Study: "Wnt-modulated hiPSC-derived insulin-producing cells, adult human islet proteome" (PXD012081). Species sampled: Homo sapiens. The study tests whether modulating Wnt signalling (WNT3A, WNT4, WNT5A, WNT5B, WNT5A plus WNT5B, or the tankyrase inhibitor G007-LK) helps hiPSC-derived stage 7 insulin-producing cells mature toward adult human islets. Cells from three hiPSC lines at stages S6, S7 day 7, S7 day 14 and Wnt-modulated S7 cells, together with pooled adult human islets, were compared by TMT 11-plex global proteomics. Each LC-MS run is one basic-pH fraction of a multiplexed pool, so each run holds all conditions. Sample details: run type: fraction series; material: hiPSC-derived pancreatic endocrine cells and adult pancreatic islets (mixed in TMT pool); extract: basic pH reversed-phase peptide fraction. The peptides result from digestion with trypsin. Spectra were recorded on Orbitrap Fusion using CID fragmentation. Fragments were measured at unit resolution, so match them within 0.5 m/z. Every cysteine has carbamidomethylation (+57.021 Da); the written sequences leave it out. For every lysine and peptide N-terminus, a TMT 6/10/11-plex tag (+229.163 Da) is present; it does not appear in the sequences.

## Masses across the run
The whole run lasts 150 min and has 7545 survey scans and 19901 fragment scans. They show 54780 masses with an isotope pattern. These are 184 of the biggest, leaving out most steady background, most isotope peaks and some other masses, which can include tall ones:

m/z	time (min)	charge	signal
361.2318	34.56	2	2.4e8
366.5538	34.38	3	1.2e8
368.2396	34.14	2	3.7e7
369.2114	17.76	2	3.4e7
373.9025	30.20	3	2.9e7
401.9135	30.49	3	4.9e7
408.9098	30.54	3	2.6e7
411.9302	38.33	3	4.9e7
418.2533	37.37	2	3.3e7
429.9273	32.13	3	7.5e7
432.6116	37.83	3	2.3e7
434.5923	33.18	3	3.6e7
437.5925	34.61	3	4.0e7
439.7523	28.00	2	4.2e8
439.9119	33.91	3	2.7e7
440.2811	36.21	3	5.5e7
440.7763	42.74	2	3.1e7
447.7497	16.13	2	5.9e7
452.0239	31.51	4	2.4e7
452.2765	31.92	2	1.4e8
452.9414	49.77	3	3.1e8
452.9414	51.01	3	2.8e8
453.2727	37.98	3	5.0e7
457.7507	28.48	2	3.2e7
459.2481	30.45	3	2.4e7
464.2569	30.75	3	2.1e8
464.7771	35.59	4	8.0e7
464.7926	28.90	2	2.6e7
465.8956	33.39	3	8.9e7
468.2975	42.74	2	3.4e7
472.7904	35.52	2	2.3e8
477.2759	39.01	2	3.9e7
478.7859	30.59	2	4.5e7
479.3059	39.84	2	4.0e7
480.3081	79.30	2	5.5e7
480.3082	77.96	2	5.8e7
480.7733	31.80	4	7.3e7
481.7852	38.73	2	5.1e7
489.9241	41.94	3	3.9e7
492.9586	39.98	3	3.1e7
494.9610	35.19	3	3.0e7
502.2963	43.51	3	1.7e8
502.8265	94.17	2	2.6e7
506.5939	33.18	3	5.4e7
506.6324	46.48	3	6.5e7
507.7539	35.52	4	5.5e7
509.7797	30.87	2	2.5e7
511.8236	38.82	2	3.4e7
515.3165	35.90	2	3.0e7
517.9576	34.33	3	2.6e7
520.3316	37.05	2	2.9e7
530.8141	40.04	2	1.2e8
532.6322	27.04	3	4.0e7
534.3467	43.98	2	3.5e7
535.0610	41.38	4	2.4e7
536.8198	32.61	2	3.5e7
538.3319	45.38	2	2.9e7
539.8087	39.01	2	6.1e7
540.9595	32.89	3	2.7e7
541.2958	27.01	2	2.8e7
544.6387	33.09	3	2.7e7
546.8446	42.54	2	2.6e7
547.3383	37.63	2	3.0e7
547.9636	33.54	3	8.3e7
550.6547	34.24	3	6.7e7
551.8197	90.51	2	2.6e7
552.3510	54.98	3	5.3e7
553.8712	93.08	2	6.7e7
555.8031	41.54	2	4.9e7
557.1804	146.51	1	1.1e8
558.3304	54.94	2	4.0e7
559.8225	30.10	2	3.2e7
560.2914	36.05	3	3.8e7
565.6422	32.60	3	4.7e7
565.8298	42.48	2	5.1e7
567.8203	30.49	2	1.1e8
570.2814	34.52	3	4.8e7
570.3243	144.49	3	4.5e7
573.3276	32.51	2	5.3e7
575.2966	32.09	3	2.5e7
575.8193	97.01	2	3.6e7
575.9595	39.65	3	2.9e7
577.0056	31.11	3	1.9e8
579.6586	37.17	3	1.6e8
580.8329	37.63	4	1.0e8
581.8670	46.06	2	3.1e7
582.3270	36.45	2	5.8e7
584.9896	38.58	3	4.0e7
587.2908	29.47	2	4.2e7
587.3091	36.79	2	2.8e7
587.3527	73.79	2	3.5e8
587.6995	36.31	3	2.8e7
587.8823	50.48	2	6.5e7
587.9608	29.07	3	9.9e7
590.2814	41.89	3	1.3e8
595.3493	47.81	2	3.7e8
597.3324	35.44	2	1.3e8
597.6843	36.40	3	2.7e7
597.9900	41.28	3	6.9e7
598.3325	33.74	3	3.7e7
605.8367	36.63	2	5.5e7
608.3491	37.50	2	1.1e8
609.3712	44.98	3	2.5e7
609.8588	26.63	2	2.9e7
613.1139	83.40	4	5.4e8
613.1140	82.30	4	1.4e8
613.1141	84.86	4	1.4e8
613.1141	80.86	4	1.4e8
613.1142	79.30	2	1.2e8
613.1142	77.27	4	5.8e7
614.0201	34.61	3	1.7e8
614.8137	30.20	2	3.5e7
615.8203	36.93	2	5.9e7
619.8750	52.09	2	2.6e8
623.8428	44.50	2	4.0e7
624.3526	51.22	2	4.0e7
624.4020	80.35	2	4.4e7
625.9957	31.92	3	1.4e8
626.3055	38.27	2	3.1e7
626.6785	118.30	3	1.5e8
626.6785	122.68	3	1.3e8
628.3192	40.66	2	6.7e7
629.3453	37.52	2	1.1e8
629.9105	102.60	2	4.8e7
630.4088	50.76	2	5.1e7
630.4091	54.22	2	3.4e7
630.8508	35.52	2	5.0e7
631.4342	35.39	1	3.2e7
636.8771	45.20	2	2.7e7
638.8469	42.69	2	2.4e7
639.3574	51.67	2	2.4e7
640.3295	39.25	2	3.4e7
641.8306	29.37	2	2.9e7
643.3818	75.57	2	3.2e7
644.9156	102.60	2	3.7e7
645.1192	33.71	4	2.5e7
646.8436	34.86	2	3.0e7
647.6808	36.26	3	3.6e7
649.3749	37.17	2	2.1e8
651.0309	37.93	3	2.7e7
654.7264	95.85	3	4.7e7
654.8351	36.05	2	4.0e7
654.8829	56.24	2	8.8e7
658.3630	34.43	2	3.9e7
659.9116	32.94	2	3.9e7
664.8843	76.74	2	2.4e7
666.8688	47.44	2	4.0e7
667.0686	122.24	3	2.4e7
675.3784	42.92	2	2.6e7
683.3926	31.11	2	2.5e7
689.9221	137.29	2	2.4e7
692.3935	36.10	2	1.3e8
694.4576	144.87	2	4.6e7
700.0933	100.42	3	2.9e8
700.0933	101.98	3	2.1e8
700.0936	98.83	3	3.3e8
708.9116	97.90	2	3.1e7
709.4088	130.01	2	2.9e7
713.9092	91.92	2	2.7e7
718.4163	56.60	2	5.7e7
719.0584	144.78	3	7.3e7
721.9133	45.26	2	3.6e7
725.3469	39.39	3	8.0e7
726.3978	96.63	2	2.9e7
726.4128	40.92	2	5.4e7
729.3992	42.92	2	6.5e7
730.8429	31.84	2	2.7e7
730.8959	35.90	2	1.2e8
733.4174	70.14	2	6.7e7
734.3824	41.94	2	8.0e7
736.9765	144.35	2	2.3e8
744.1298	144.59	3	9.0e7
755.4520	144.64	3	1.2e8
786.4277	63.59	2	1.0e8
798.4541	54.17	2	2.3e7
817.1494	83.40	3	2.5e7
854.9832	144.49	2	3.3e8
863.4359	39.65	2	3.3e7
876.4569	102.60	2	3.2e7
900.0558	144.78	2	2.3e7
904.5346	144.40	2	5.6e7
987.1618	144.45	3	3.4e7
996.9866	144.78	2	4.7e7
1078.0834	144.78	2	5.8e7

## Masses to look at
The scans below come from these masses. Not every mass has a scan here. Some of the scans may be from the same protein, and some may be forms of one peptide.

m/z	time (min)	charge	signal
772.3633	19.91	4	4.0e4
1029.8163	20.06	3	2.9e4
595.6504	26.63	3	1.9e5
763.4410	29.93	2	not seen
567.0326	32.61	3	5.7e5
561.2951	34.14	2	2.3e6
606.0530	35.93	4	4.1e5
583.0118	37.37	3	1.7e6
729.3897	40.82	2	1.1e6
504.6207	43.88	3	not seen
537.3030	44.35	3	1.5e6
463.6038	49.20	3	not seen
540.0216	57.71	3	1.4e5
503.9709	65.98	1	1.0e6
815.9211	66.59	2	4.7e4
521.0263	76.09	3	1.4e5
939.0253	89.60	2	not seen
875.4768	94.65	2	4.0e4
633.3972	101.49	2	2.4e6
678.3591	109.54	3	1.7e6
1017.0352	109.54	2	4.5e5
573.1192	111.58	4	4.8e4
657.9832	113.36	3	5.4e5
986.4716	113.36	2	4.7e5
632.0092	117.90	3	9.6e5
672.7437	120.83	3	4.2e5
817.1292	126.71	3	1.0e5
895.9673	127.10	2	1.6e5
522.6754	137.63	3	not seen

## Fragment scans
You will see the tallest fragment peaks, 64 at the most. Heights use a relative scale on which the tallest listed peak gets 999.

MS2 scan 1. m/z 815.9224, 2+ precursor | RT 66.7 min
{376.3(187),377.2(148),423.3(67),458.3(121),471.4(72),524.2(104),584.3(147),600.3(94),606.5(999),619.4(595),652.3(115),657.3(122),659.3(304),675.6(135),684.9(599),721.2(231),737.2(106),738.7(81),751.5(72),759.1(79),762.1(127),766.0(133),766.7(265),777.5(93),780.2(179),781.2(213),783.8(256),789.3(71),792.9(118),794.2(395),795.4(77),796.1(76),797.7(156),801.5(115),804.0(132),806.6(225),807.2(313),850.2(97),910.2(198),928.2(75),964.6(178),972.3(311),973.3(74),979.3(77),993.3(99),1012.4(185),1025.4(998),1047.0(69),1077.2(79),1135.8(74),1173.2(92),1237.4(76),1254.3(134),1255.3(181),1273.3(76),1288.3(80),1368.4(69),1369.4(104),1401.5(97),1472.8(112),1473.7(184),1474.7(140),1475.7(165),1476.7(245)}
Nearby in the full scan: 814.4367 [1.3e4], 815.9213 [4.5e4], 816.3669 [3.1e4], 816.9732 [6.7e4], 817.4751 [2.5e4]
Putative peptide: FFQEEN(deam)TEK
P(correct): 99%
Source protein: 26S proteasome non-ATPase regulatory subunit 12 (PSMD12, O00232)
Explained peaks:
376.3 y1
524.2 b2
606.5 y3
652.3 b3
721.2 y4
781.2 b4
807.2 prec-H2O^2+
850.2 y5
910.2 b5
979.3 y6
1025.4 b6
1254.3 y8
1255.3 b8

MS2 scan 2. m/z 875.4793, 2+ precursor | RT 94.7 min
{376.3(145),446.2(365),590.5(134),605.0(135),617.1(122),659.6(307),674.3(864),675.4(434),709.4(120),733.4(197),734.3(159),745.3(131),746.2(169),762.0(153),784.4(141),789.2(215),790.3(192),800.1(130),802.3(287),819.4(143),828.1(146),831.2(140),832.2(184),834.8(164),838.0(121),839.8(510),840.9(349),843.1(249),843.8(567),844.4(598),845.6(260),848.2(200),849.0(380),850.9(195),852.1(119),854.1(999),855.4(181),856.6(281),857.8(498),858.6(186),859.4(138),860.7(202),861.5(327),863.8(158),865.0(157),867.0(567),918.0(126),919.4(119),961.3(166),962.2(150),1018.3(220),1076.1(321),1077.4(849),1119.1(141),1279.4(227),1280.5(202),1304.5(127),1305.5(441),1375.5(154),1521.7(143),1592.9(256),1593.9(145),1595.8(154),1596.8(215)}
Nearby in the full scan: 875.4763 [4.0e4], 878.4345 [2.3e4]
Putative peptide: TDWTVEDGLQK
P(correct): 95%
Source protein: BLOC-2 complex member HPS3 (HPS3, Q969F9)
Explained peaks:
376.3 y1
446.2 b2
617.1 y3
674.3 y4
675.4 y4 isotope
733.4 b4
789.2 y5
832.2 b5
961.3 b6
1076.1 b7
1304.5 y9

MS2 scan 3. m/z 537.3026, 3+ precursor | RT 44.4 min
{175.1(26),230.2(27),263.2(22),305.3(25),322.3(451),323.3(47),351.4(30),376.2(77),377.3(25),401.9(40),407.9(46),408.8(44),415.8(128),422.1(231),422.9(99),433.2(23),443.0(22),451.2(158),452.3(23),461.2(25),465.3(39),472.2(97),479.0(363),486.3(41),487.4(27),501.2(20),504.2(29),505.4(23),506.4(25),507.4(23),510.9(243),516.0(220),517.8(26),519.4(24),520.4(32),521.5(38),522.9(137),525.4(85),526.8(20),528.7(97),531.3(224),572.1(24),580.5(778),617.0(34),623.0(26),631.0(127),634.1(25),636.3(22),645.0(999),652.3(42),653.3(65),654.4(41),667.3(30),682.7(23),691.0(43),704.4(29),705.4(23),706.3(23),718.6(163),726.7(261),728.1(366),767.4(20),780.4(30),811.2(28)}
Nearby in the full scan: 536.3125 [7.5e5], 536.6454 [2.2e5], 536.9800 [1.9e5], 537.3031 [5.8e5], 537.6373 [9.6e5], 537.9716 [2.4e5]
Putative peptide: NKELTDEFR
P(correct): 99%
Source protein: Acyl-CoA (8-3)-desaturase (FADS1, O60427)
Explained peaks:
175.1 y1
322.3 y2
415.8 b3^2+
433.2 y3-H2O
451.2 y3
452.3 y3 isotope
472.2 b4^2+
522.9 b5^2+
531.3 prec-H2O^3+
580.5 b6^2+
645.0 b7^2+
667.3 y5
718.6 b8^2+
780.4 y6

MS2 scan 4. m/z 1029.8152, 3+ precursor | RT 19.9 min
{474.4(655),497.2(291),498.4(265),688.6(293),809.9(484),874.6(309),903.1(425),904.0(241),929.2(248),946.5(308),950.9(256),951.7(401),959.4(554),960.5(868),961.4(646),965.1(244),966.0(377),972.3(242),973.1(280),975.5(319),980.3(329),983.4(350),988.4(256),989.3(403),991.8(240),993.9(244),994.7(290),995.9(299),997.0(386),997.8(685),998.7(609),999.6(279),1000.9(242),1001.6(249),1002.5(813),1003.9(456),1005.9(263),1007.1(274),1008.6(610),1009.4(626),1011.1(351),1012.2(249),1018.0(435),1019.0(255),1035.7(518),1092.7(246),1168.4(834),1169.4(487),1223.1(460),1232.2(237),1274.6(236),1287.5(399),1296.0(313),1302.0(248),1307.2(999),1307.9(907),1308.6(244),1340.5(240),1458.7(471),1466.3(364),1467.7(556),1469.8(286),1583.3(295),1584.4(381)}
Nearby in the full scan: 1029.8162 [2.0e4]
Putative peptide: EDGNEEDKEN(deam)QGDETQGQQPPQR
P(correct): 35%
Alternatives: EDGNEEDKENQ(deam)GDETQGQQPPQR (30%); EDGN(deam)EEDKENQGDETQGQQPPQR (25%)
Source protein: Y-box-binding protein 1 (YBX1, P67809)
Explained peaks, taking the likeliest candidate:
497.2 y4
688.6 b8^2+
874.6 b11^2+
903.1 b6
904.0 b6 isotope
960.5 b13^2+
1018.0 b7
1019.0 b7 isotope
1035.7 y16^2+
1092.7 y17^2+
1168.4 y10
1169.4 y10 isotope
1232.2 b18^2+
1296.0 b19^2+
1307.2 y21^2+
1340.5 y12
1583.3 y14

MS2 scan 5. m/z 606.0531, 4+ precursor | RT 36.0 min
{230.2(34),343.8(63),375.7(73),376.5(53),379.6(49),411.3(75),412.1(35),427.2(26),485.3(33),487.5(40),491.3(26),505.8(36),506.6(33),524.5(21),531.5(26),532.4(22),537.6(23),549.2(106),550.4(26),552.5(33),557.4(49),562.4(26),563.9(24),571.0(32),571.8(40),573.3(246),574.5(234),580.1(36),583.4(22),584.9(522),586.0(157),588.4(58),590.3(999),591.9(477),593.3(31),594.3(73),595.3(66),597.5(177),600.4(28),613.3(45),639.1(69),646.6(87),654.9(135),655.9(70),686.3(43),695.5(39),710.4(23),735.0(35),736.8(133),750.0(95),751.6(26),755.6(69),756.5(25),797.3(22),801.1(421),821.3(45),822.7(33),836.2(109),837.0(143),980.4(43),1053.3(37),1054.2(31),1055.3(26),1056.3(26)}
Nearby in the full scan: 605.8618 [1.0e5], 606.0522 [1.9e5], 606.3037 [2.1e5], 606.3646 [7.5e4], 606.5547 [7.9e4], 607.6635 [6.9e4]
Putative peptide: ASVEKGDYYEAHQM(ox)YR
P(correct): 99%
Source protein: Golgi to ER traffic protein 4 homolog (GET4, Q7L5D6)
Explained peaks:
485.3 y3
557.4 y8^2+
573.3 b7^2+
613.3 y4
646.6 b13^3+ or b8-NH3^2+
654.9 b8^2+
736.8 b9^2+
750.0 b15^3+ or y5
801.1 b10^2+
821.3 y6
836.2 b11^2+

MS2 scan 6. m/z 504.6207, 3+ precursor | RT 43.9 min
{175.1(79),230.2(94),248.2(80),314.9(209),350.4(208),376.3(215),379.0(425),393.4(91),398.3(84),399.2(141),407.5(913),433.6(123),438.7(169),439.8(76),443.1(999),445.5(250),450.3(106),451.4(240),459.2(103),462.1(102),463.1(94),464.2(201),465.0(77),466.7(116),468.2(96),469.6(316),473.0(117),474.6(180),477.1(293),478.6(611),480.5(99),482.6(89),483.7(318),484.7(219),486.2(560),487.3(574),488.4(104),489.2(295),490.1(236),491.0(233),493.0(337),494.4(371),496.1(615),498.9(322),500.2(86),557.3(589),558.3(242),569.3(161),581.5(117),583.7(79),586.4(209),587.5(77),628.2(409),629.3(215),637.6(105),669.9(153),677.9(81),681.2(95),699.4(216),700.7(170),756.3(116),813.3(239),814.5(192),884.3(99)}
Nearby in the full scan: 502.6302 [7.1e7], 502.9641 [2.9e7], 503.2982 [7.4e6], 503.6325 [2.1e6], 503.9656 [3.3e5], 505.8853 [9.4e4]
Putative peptide: VLSGLGGAAASSHR
P(correct): 99%
Source protein: HEAT repeat-containing protein 5B (HEATR5B, Q9P2D3)
Explained peaks:
175.1 y1
350.4 y7^2+ or b5^2+
379.0 y8^2+
398.3 b7-H2O^2+ or y9-H2O^2+
399.2 y3
407.5 b7^2+ or y9^2+
443.1 b8^2+
468.2 y4-H2O
478.6 b9^2+
486.2 y4
498.9 prec-H2O^3+
557.3 y5 or b11^2+
586.4 b4
587.5 b4 isotope
628.2 y6
629.3 y6 isotope
699.4 b5 or y7
756.3 y8 or b6
813.3 y9
884.3 b8

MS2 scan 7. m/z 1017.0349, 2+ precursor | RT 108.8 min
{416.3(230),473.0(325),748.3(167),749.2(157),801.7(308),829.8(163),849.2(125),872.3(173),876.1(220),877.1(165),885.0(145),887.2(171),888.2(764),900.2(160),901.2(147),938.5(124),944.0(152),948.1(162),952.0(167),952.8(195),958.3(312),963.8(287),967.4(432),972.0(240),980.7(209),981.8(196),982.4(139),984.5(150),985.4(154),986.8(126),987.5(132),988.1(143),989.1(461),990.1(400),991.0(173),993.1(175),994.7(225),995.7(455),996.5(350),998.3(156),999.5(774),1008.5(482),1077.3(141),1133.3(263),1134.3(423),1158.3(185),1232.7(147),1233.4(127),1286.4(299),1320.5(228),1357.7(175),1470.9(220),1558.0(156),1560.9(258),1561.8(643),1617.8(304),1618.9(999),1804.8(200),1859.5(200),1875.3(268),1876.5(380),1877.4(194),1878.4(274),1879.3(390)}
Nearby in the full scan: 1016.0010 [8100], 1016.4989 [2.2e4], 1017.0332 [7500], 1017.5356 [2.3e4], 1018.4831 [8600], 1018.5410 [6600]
Putative peptide: WGPGSSVGSLQALSSSQR
P(correct): 90%
Source protein: Nestin (NES, P48681)
Explained peaks:
416.3 b1
473.0 b2
748.3 y7
1008.5 prec-H2O^2+
1232.7 y12
1560.9 y16
1617.8 y17

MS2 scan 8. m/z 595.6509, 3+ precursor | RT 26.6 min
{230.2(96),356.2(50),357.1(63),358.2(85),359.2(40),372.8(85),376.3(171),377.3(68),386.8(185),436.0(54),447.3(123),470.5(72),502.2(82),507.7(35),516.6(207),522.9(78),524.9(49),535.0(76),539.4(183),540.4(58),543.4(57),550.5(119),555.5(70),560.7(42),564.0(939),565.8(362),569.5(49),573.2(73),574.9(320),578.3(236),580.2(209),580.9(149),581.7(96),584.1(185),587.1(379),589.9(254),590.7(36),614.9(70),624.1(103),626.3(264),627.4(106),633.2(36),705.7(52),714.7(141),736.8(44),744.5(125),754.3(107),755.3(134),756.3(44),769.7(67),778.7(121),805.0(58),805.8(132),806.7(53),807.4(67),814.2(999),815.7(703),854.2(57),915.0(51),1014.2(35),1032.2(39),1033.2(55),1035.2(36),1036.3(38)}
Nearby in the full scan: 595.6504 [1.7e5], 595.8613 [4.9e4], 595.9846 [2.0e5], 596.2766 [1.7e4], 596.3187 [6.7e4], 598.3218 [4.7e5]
Putative peptide: QRQ(deam)EVCQSYK
P(correct): 85%
Alternatives: Q(deam)RQEVCQSYK (10%)
Source protein: Annexin A6 (ANXA6, P08133)
Explained peaks, taking the likeliest candidate:
358.2 b1
376.3 y1
386.8 b4^2+
516.6 b6^2+
539.4 y2
540.4 y2 isotope
580.2 b7^2+
589.9 prec-H2O^3+
624.1 b8^2+
626.3 y3
627.4 y3 isotope
714.7 y9^2+
754.3 y4
755.3 b4-NH3
756.3 b4-NH3 isotope

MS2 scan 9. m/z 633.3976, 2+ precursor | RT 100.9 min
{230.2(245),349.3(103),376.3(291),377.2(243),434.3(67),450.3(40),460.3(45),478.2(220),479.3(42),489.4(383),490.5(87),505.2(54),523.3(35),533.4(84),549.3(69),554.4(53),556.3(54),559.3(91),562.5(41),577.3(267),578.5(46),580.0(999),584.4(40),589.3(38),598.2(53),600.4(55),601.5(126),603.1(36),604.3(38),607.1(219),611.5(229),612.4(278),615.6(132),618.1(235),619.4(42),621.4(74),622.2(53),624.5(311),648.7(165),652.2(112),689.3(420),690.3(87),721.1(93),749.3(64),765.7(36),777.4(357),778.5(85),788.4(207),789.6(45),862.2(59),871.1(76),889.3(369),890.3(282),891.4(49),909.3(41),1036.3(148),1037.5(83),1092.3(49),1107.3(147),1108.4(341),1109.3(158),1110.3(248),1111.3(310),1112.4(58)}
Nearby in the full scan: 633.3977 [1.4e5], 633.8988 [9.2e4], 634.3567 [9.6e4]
Putative peptide: FTVAELK
P(correct): 99%
Source protein: Splicing factor 3B subunit 2 (SF3B2, Q13435)
Explained peaks:
349.3 a1
376.3 y1
450.3 a2
460.3 b2-H2O
478.2 b2
479.3 b2 isotope
489.4 y2
490.5 y2 isotope
549.3 a3
559.3 b3-H2O
577.3 b3
578.5 b3 isotope
600.4 y3-H2O
601.5 y3-NH3
618.1 y3
624.5 prec-H2O^2+
689.3 y4
690.3 y4 isotope
749.3 a5
777.4 b5
778.5 b5 isotope
788.4 y5
889.3 y6

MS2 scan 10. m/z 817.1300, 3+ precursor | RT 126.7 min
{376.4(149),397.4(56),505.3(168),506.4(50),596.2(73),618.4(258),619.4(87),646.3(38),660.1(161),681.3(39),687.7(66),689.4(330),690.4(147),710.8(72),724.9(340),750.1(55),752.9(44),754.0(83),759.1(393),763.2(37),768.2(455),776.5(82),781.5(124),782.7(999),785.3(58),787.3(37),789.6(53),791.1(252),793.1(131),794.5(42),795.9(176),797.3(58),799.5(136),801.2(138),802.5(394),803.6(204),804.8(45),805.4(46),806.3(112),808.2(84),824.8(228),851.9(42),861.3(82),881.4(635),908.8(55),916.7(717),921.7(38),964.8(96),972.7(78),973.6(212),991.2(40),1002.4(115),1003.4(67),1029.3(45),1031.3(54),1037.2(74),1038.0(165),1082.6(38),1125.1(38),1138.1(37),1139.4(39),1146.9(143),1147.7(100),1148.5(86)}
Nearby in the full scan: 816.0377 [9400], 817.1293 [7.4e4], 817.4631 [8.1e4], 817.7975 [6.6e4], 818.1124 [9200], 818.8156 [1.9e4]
Putative peptide: YERDVVAQQESILALEK
P(correct): 99%
Source protein: Transcription initiation factor TFIID subunit 2 (TAF2, Q6P1X5)
Explained peaks:
376.4 y1
505.3 y2
506.4 y2 isotope
618.4 y3
619.4 y3 isotope
689.4 y4
690.4 y4 isotope
724.9 b10^2+
759.1 b11-H2O^2+
768.2 b11^2+
793.1 b4
802.5 y5
803.6 y5 isotope
824.8 b12^2+
881.4 b13^2+
916.7 b14^2+
964.8 y15^2+
1002.4 y7
1003.4 y7 isotope
1038.0 b16^2+

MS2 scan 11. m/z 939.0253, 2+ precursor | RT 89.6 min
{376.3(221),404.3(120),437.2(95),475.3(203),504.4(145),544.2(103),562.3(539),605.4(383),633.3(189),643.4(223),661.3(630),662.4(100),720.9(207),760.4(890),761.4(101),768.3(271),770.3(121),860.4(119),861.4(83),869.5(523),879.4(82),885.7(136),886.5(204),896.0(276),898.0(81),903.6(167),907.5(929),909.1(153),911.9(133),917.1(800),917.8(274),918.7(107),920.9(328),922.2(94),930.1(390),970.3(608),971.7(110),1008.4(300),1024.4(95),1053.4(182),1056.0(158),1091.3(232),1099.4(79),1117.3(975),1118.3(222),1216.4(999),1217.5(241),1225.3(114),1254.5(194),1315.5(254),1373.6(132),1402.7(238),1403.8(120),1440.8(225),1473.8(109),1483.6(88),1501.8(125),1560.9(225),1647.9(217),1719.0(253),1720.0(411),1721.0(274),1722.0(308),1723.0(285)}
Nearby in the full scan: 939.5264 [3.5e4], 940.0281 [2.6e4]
Putative peptide: SSASVVFTTYTQK
P(correct): 99%
Source protein: Golgi to ER traffic protein 4 homolog (GET4, Q7L5D6)
Explained peaks:
376.3 y1 or a2
404.3 b2
475.3 b3
504.4 y2
544.2 b4-H2O
562.3 b4
605.4 y3
633.3 a5
643.4 b5-H2O
661.3 b5
662.4 b5 isotope
760.4 b6
761.4 b6 isotope
768.3 y4
869.5 y5
907.5 b7
930.1 prec-H2O^2+
970.3 y6
1008.4 b8
1091.3 b9-H2O
1099.4 y7-H2O
1117.3 y7
1118.3 y7 isotope
1216.4 y8
1217.5 y8 isotope
1254.5 b10-H2O
1315.5 y9
1373.6 b11
1402.7 y10
1403.8 y10 isotope
1473.8 y11
1483.6 b12-H2O
1501.8 b12
1560.9 y12

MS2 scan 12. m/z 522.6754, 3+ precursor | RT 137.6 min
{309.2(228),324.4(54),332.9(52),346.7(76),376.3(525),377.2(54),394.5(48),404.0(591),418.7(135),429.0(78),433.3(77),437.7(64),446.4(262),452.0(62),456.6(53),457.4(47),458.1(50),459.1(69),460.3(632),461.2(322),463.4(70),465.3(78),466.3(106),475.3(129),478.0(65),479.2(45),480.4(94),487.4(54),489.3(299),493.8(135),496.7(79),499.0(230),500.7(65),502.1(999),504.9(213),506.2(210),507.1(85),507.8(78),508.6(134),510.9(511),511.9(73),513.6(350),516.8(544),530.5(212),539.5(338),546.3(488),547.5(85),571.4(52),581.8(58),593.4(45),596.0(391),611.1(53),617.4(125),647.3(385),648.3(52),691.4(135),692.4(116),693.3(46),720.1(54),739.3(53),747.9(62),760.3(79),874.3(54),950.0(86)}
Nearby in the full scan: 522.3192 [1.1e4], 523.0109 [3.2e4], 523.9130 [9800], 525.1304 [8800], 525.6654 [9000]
Putative peptide: IHLVNLTGLK
P(correct): 99%
Source protein: DNA-directed RNA polymerase, mitochondrial (POLRMT, O00411)
Explained peaks:
376.3 y1
377.2 y1 isotope
404.0 b5^2+
437.7 y6^2+
460.3 b6^2+
480.4 b2
487.4 y7^2+
489.3 y2
510.9 b7^2+
516.8 prec-H2O^3+
530.5 b8-H2O^2+
539.5 b8^2+
546.3 y3
547.5 y3 isotope
593.4 b3
596.0 b9^2+
647.3 y4
648.3 y4 isotope

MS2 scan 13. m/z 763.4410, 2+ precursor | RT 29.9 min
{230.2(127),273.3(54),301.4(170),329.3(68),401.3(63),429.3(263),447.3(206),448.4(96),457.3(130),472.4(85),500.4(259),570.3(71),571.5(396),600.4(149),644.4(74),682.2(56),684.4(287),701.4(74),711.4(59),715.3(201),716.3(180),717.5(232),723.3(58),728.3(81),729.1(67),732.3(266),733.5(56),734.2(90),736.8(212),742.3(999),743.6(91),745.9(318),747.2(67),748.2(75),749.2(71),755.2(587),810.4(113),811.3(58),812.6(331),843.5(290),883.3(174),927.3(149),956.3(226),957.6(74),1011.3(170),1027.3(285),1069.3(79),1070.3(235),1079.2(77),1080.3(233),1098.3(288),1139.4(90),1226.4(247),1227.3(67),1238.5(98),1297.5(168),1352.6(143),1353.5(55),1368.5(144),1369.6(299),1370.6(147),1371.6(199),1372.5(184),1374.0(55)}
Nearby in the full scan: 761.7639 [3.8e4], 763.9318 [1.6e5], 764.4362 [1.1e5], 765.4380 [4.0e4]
Putative peptide: VQPQQPGDAK
P(correct): 90%
Source protein: Polycystin-2 (PKD2, Q13563)
Explained peaks:
301.4 a1
329.3 b1
429.3 a2 or y2-H2O
447.3 y2
457.3 b2
682.2 b4
810.4 b5
811.3 b5 isotope

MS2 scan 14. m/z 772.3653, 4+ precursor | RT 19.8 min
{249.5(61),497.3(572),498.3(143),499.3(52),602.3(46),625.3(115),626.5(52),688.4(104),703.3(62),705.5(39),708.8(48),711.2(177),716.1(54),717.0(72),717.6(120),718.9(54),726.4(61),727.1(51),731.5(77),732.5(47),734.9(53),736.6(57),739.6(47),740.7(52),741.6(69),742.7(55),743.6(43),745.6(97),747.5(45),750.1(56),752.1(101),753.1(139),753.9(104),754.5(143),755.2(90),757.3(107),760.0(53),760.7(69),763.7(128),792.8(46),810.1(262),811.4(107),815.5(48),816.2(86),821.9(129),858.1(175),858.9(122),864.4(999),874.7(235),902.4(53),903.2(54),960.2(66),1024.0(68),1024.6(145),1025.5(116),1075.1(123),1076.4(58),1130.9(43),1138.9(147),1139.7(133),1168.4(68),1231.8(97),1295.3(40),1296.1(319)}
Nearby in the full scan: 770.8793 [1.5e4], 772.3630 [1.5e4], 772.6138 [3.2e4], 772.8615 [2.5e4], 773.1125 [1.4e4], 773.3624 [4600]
Putative peptide: EDGNEEDKENQGDETQGQQPPQR
P(correct): 99%
Source protein: Y-box-binding protein 1 (YBX1, P67809)
Explained peaks:
497.3 y4
498.3 y4 isotope
625.3 y5
688.4 b8^2+
734.9 y13^2+
753.1 y6
757.3 b5-NH3
810.1 y7
902.4 b12^2+
903.2 b6
1024.6 b14^2+
1075.1 b15^2+
1138.9 b16^2+
1168.4 y10
1231.8 b18^2+
1296.1 b19^2+

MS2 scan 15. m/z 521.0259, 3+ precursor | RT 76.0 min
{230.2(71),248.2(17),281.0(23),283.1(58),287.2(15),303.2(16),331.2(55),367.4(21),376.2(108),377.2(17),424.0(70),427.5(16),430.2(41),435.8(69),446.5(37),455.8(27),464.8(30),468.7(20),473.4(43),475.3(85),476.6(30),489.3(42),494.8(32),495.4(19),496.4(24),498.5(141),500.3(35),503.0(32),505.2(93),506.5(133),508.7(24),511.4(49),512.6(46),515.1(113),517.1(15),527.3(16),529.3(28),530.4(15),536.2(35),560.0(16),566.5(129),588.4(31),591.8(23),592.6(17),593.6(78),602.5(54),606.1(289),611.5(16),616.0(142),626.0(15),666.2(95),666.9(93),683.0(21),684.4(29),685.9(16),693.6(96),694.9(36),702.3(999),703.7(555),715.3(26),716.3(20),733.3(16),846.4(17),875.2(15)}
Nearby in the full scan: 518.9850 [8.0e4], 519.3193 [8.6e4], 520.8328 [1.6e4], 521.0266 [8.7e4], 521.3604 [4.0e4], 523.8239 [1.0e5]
Putative peptide: TVVSVLKK
P(correct): 99%
Source protein: Polypeptide N-acetylgalactosaminyltransferase 2 (GALNT2, Q10471)
Explained peaks:
331.2 b1
376.2 y1
377.2 y1 isotope
430.2 b2
473.4 y4^2+
511.4 b3-H2O
515.1 prec-H2O^3+
529.3 b3
566.5 y6^2+
593.6 b7^2+
616.0 y7^2+

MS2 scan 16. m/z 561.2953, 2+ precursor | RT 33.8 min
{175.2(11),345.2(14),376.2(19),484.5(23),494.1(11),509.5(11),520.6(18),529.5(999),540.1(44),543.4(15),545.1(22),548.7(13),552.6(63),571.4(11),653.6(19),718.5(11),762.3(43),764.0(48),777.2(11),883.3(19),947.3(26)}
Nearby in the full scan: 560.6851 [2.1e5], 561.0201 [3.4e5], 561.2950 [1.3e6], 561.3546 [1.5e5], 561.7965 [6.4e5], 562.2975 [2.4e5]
Putative peptide: DLLM(ox)NDR
P(correct): 90%
Source protein: Sister chromatid cohesion protein PDS5 homolog B (PDS5B, Q9NTI5) (or a close relative)
Explained peaks:
175.2 y1
345.2 b1
543.4 a3
552.6 prec-H2O^2+
571.4 b3
947.3 b6

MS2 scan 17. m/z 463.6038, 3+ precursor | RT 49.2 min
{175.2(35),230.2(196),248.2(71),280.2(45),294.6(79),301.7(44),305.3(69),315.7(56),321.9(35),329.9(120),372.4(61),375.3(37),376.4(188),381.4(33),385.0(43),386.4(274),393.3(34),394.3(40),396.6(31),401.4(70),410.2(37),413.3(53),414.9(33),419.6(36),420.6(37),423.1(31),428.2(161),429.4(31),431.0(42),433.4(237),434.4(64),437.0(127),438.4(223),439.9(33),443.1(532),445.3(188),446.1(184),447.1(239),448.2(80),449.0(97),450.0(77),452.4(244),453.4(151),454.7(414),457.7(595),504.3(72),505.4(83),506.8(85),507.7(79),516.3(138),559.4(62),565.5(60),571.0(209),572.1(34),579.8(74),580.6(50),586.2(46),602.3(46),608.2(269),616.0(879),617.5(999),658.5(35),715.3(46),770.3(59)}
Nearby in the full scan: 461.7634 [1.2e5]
Putative peptide: KAQ(deam)PQDSR
P(correct): 75%
Source protein: Splicing factor 3B subunit 2 (SF3B2, Q13435), if the peptide is right
Explained peaks:
175.2 y1
301.7 y5^2+
329.9 b2^2+
443.1 b4^2+
457.7 prec-H2O^3+
505.4 y4
506.8 b5^2+
602.3 y5
608.2 b7^2+
658.5 b2

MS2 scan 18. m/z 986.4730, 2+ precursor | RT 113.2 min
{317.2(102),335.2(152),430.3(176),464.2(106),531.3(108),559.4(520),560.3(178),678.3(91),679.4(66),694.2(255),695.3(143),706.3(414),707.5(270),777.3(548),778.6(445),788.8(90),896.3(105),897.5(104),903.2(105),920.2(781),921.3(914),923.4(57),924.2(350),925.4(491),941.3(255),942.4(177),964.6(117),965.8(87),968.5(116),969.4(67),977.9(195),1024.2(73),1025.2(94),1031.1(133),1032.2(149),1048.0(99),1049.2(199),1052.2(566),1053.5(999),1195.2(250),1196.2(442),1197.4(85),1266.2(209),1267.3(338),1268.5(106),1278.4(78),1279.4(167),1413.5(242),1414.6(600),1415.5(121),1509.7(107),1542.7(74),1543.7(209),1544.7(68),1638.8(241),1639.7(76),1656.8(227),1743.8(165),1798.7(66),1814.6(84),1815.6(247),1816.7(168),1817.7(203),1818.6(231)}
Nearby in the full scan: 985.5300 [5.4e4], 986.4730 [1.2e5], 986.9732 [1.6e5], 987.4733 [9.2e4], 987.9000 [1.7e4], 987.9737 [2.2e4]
Putative peptide: SLEFAFQPETEECR
P(correct): 99%
Source protein: FRAS1-related extracellular matrix protein 2 (FREM2, Q5SZK8)
Explained peaks:
317.2 b1
335.2 y2
430.3 b2
464.2 y3
531.3 a3
559.4 b3
560.3 b3 isotope
678.3 a4
694.2 y5
695.3 y5 isotope
706.3 b4
777.3 b5
896.3 a6
903.2 y7-NH3
920.2 y7
924.2 b6
1024.2 a7
1048.0 y8
1052.2 b7
1195.2 y9
1266.2 y10
1278.4 b9
1413.5 y11
1542.7 y12

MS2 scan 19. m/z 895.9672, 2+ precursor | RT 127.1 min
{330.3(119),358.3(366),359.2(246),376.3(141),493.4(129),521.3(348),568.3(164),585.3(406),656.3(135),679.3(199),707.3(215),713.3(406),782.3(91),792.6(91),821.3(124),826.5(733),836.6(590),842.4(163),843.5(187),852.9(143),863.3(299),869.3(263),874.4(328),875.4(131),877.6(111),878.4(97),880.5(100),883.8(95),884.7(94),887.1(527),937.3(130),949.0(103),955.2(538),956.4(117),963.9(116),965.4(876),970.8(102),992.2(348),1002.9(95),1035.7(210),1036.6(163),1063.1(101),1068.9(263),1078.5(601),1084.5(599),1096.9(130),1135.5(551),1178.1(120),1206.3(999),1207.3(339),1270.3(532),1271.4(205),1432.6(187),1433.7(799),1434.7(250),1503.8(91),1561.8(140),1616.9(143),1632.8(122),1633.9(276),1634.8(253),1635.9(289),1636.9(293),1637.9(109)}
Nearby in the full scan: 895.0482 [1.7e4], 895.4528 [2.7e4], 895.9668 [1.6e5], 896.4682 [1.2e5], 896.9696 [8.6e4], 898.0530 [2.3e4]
Putative peptide: QYWEELGAPEALR
P(correct): 99%
Source protein: DNA-directed RNA polymerase, mitochondrial (POLRMT, O00411)
Explained peaks:
330.3 a1
358.3 b1
359.2 y3
493.4 a2
521.3 b2
585.3 y5
656.3 y6
679.3 a3
707.3 b3
713.3 y7
826.5 y8
836.6 b4
887.1 prec-H2O^2+
965.4 b5
1078.5 b6
1084.5 y10
1135.5 b7
1432.6 b10
1433.7 y12
1434.7 y12 isotope
1503.8 b11
1616.9 b12

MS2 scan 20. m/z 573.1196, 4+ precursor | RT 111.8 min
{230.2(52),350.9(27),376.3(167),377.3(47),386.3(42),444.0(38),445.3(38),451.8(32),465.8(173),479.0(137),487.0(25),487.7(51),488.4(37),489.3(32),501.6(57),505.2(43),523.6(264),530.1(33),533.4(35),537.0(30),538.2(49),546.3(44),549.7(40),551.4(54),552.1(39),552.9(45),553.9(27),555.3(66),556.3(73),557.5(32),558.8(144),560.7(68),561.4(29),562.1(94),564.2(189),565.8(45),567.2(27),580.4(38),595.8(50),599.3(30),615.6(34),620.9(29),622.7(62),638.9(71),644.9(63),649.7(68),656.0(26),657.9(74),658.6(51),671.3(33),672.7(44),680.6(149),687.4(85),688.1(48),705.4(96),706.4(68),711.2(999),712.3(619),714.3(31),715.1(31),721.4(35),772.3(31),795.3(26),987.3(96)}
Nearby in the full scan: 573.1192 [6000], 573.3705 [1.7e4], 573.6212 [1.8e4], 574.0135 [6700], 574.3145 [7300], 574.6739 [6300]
Putative peptide: LKTEAEIALKEK
P(correct): 99%
Source protein: Plectin (PLEC, Q15149)
Explained peaks:
376.3 y1
377.3 y1 isotope
465.8 b4^2+
505.2 y2
580.4 y6^2+
644.9 y7^2+
680.6 y8^2+
705.4 b9-H2O^2+

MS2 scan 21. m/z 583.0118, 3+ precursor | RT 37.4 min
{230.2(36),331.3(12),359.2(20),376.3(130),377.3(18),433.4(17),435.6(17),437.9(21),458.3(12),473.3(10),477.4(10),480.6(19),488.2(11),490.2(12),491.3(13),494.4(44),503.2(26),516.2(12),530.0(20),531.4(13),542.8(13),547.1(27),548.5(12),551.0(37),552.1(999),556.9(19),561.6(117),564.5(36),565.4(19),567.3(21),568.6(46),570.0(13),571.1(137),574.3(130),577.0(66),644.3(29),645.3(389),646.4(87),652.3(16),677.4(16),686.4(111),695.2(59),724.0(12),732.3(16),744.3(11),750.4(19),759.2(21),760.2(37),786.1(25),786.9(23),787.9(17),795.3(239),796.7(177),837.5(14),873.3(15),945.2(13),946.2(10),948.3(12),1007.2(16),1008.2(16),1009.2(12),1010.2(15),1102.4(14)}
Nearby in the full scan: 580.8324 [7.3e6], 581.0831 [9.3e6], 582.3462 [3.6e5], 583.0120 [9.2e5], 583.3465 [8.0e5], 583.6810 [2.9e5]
Putative peptide: ETGKLDGPDK
P(correct): 95%
Source protein: NAD-dependent protein deacetylase sirtuin-3, mitochondrial (SIRT3, Q9NTG7)
Explained peaks:
376.3 y1
377.3 y1 isotope
494.4 b5^2+
552.1 b6^2+
577.0 prec-H2O^3+
644.3 y8^2+
645.3 y4
646.4 y4 isotope
686.4 b9^2+
695.2 y9^2+
760.2 y5

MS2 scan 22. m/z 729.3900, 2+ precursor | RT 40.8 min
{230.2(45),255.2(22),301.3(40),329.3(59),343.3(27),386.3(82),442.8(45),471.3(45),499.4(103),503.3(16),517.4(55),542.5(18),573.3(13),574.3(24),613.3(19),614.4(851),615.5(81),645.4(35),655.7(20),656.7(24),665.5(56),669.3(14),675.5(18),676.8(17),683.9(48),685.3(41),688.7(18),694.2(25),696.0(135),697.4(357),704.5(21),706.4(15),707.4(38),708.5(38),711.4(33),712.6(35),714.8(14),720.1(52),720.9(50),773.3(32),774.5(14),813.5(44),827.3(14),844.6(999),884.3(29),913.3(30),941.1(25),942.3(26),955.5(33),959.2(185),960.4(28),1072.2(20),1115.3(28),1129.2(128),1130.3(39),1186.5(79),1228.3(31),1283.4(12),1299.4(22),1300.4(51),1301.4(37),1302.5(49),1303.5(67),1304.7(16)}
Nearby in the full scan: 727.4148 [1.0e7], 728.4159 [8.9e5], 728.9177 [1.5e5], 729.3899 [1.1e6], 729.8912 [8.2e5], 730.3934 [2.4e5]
Putative peptide: VGLN(deam)AQAACAPR
P(correct): 99%
Source protein: Nestin (NES, P48681)
Explained peaks:
255.2 y2-NH3
301.3 a1
329.3 b1
343.3 y3
386.3 b2
471.3 a3
499.4 b3
503.3 y4
574.3 y5
614.4 b4
615.5 b4 isotope
645.4 y6
685.3 b5
773.3 y7
813.5 b6
844.6 y8
884.3 b7
942.3 y9-NH3
955.5 b8
959.2 y9
960.4 y9 isotope
1129.2 y11
1130.3 y11 isotope
1186.5 b10

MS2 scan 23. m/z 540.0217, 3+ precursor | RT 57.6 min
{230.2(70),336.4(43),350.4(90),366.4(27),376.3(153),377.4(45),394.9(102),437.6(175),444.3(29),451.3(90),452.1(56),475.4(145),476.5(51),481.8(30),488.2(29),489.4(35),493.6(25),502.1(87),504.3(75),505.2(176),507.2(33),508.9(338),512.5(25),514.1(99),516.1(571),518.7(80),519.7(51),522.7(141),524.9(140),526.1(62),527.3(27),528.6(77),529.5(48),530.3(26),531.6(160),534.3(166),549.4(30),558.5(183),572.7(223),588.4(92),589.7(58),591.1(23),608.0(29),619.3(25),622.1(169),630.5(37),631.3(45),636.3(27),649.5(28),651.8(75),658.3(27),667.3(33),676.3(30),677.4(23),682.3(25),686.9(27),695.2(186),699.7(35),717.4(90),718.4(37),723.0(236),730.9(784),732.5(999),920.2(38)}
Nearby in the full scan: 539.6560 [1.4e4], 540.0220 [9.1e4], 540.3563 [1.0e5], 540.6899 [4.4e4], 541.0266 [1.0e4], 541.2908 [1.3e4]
Putative peptide: SKGGIEIVK
P(correct): 99%
Source protein: Serine/threonine-protein kinase PRP4 homolog (PRP4K, Q13523)
Explained peaks:
350.4 y4-H2O^2+
376.3 y1
377.4 y1 isotope
394.9 b4^2+
444.3 y6^2+
451.3 b5^2+
475.4 y2
476.5 y2 isotope
516.1 b6^2+
534.3 prec-H2O^3+
572.7 b7^2+
588.4 y3
622.1 b8^2+
717.4 y4
718.4 y4 isotope

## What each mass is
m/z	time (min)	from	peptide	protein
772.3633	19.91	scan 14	EDGNEEDKENQGDETQGQQPPQR	YBX1
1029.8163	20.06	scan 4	EDGNEEDKEN(deam)QGDETQGQQPPQR (site uncertain)	YBX1
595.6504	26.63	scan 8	QRQ(deam)EVCQSYK (site uncertain)	ANXA6
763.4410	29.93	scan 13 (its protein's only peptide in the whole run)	VQPQQPGDAK	PKD2 (rests on one peptide)
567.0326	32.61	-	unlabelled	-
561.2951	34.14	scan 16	DLLM(ox)NDR	PDS5B (or a close relative)
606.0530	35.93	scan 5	ASVEKGDYYEAHQM(ox)YR	GET4
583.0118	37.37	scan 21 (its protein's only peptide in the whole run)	ETGKLDGPDK	SIRT3 (rests on one peptide)
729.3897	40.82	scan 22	VGLN(deam)AQAACAPR	NES
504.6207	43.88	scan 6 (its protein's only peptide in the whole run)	VLSGLGGAAASSHR	HEATR5B (rests on one peptide)
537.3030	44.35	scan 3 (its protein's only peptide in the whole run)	NKELTDEFR	FADS1 (rests on one peptide)
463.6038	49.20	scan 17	KAQ(deam)PQDSR (uncertain)	SF3B2, if the peptide is right
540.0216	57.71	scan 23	SKGGIEIVK	PRP4K
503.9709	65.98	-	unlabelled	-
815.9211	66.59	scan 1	FFQEEN(deam)TEK	PSMD12
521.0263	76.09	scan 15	TVVSVLKK	GALNT2
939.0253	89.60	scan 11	SSASVVFTTYTQK	GET4
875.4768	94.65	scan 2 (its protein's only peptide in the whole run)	TDWTVEDGLQK	HPS3 (rests on one peptide)
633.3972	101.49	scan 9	FTVAELK	SF3B2
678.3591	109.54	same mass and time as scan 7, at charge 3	WGPGSSVGSLQALSSSQR	NES
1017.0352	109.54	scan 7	WGPGSSVGSLQALSSSQR	NES
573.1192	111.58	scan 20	LKTEAEIALKEK	PLEC
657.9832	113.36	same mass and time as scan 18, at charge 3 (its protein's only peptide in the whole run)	SLEFAFQPETEECR	FREM2 (rests on one peptide)
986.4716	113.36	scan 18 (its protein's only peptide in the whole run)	SLEFAFQPETEECR	FREM2 (rests on one peptide)
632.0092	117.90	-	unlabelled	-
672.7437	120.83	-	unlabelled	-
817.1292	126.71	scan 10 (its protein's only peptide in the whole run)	YERDVVAQQESILALEK	TAF2 (rests on one peptide)
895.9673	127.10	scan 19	QYWEELGAPEALR	POLRMT
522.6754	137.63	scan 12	IHLVNLTGLK	POLRMT

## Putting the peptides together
- Scans 5 and 11: 2 peptides of Golgi to ER traffic protein 4 homolog (GET4, Q7L5D6). These scans cover residues 32-47 and 210-222 of its 327 residues.
- Scans 7 and 22: 2 peptides of Nestin (NES, P48681). These scans cover residues 149-160 and 1437-1454 of its 1621 residues.
- Scans 12 and 19: 2 peptides of DNA-directed RNA polymerase, mitochondrial (POLRMT, O00411). These scans cover residues 551-563 and 843-852 of its 1230 residues.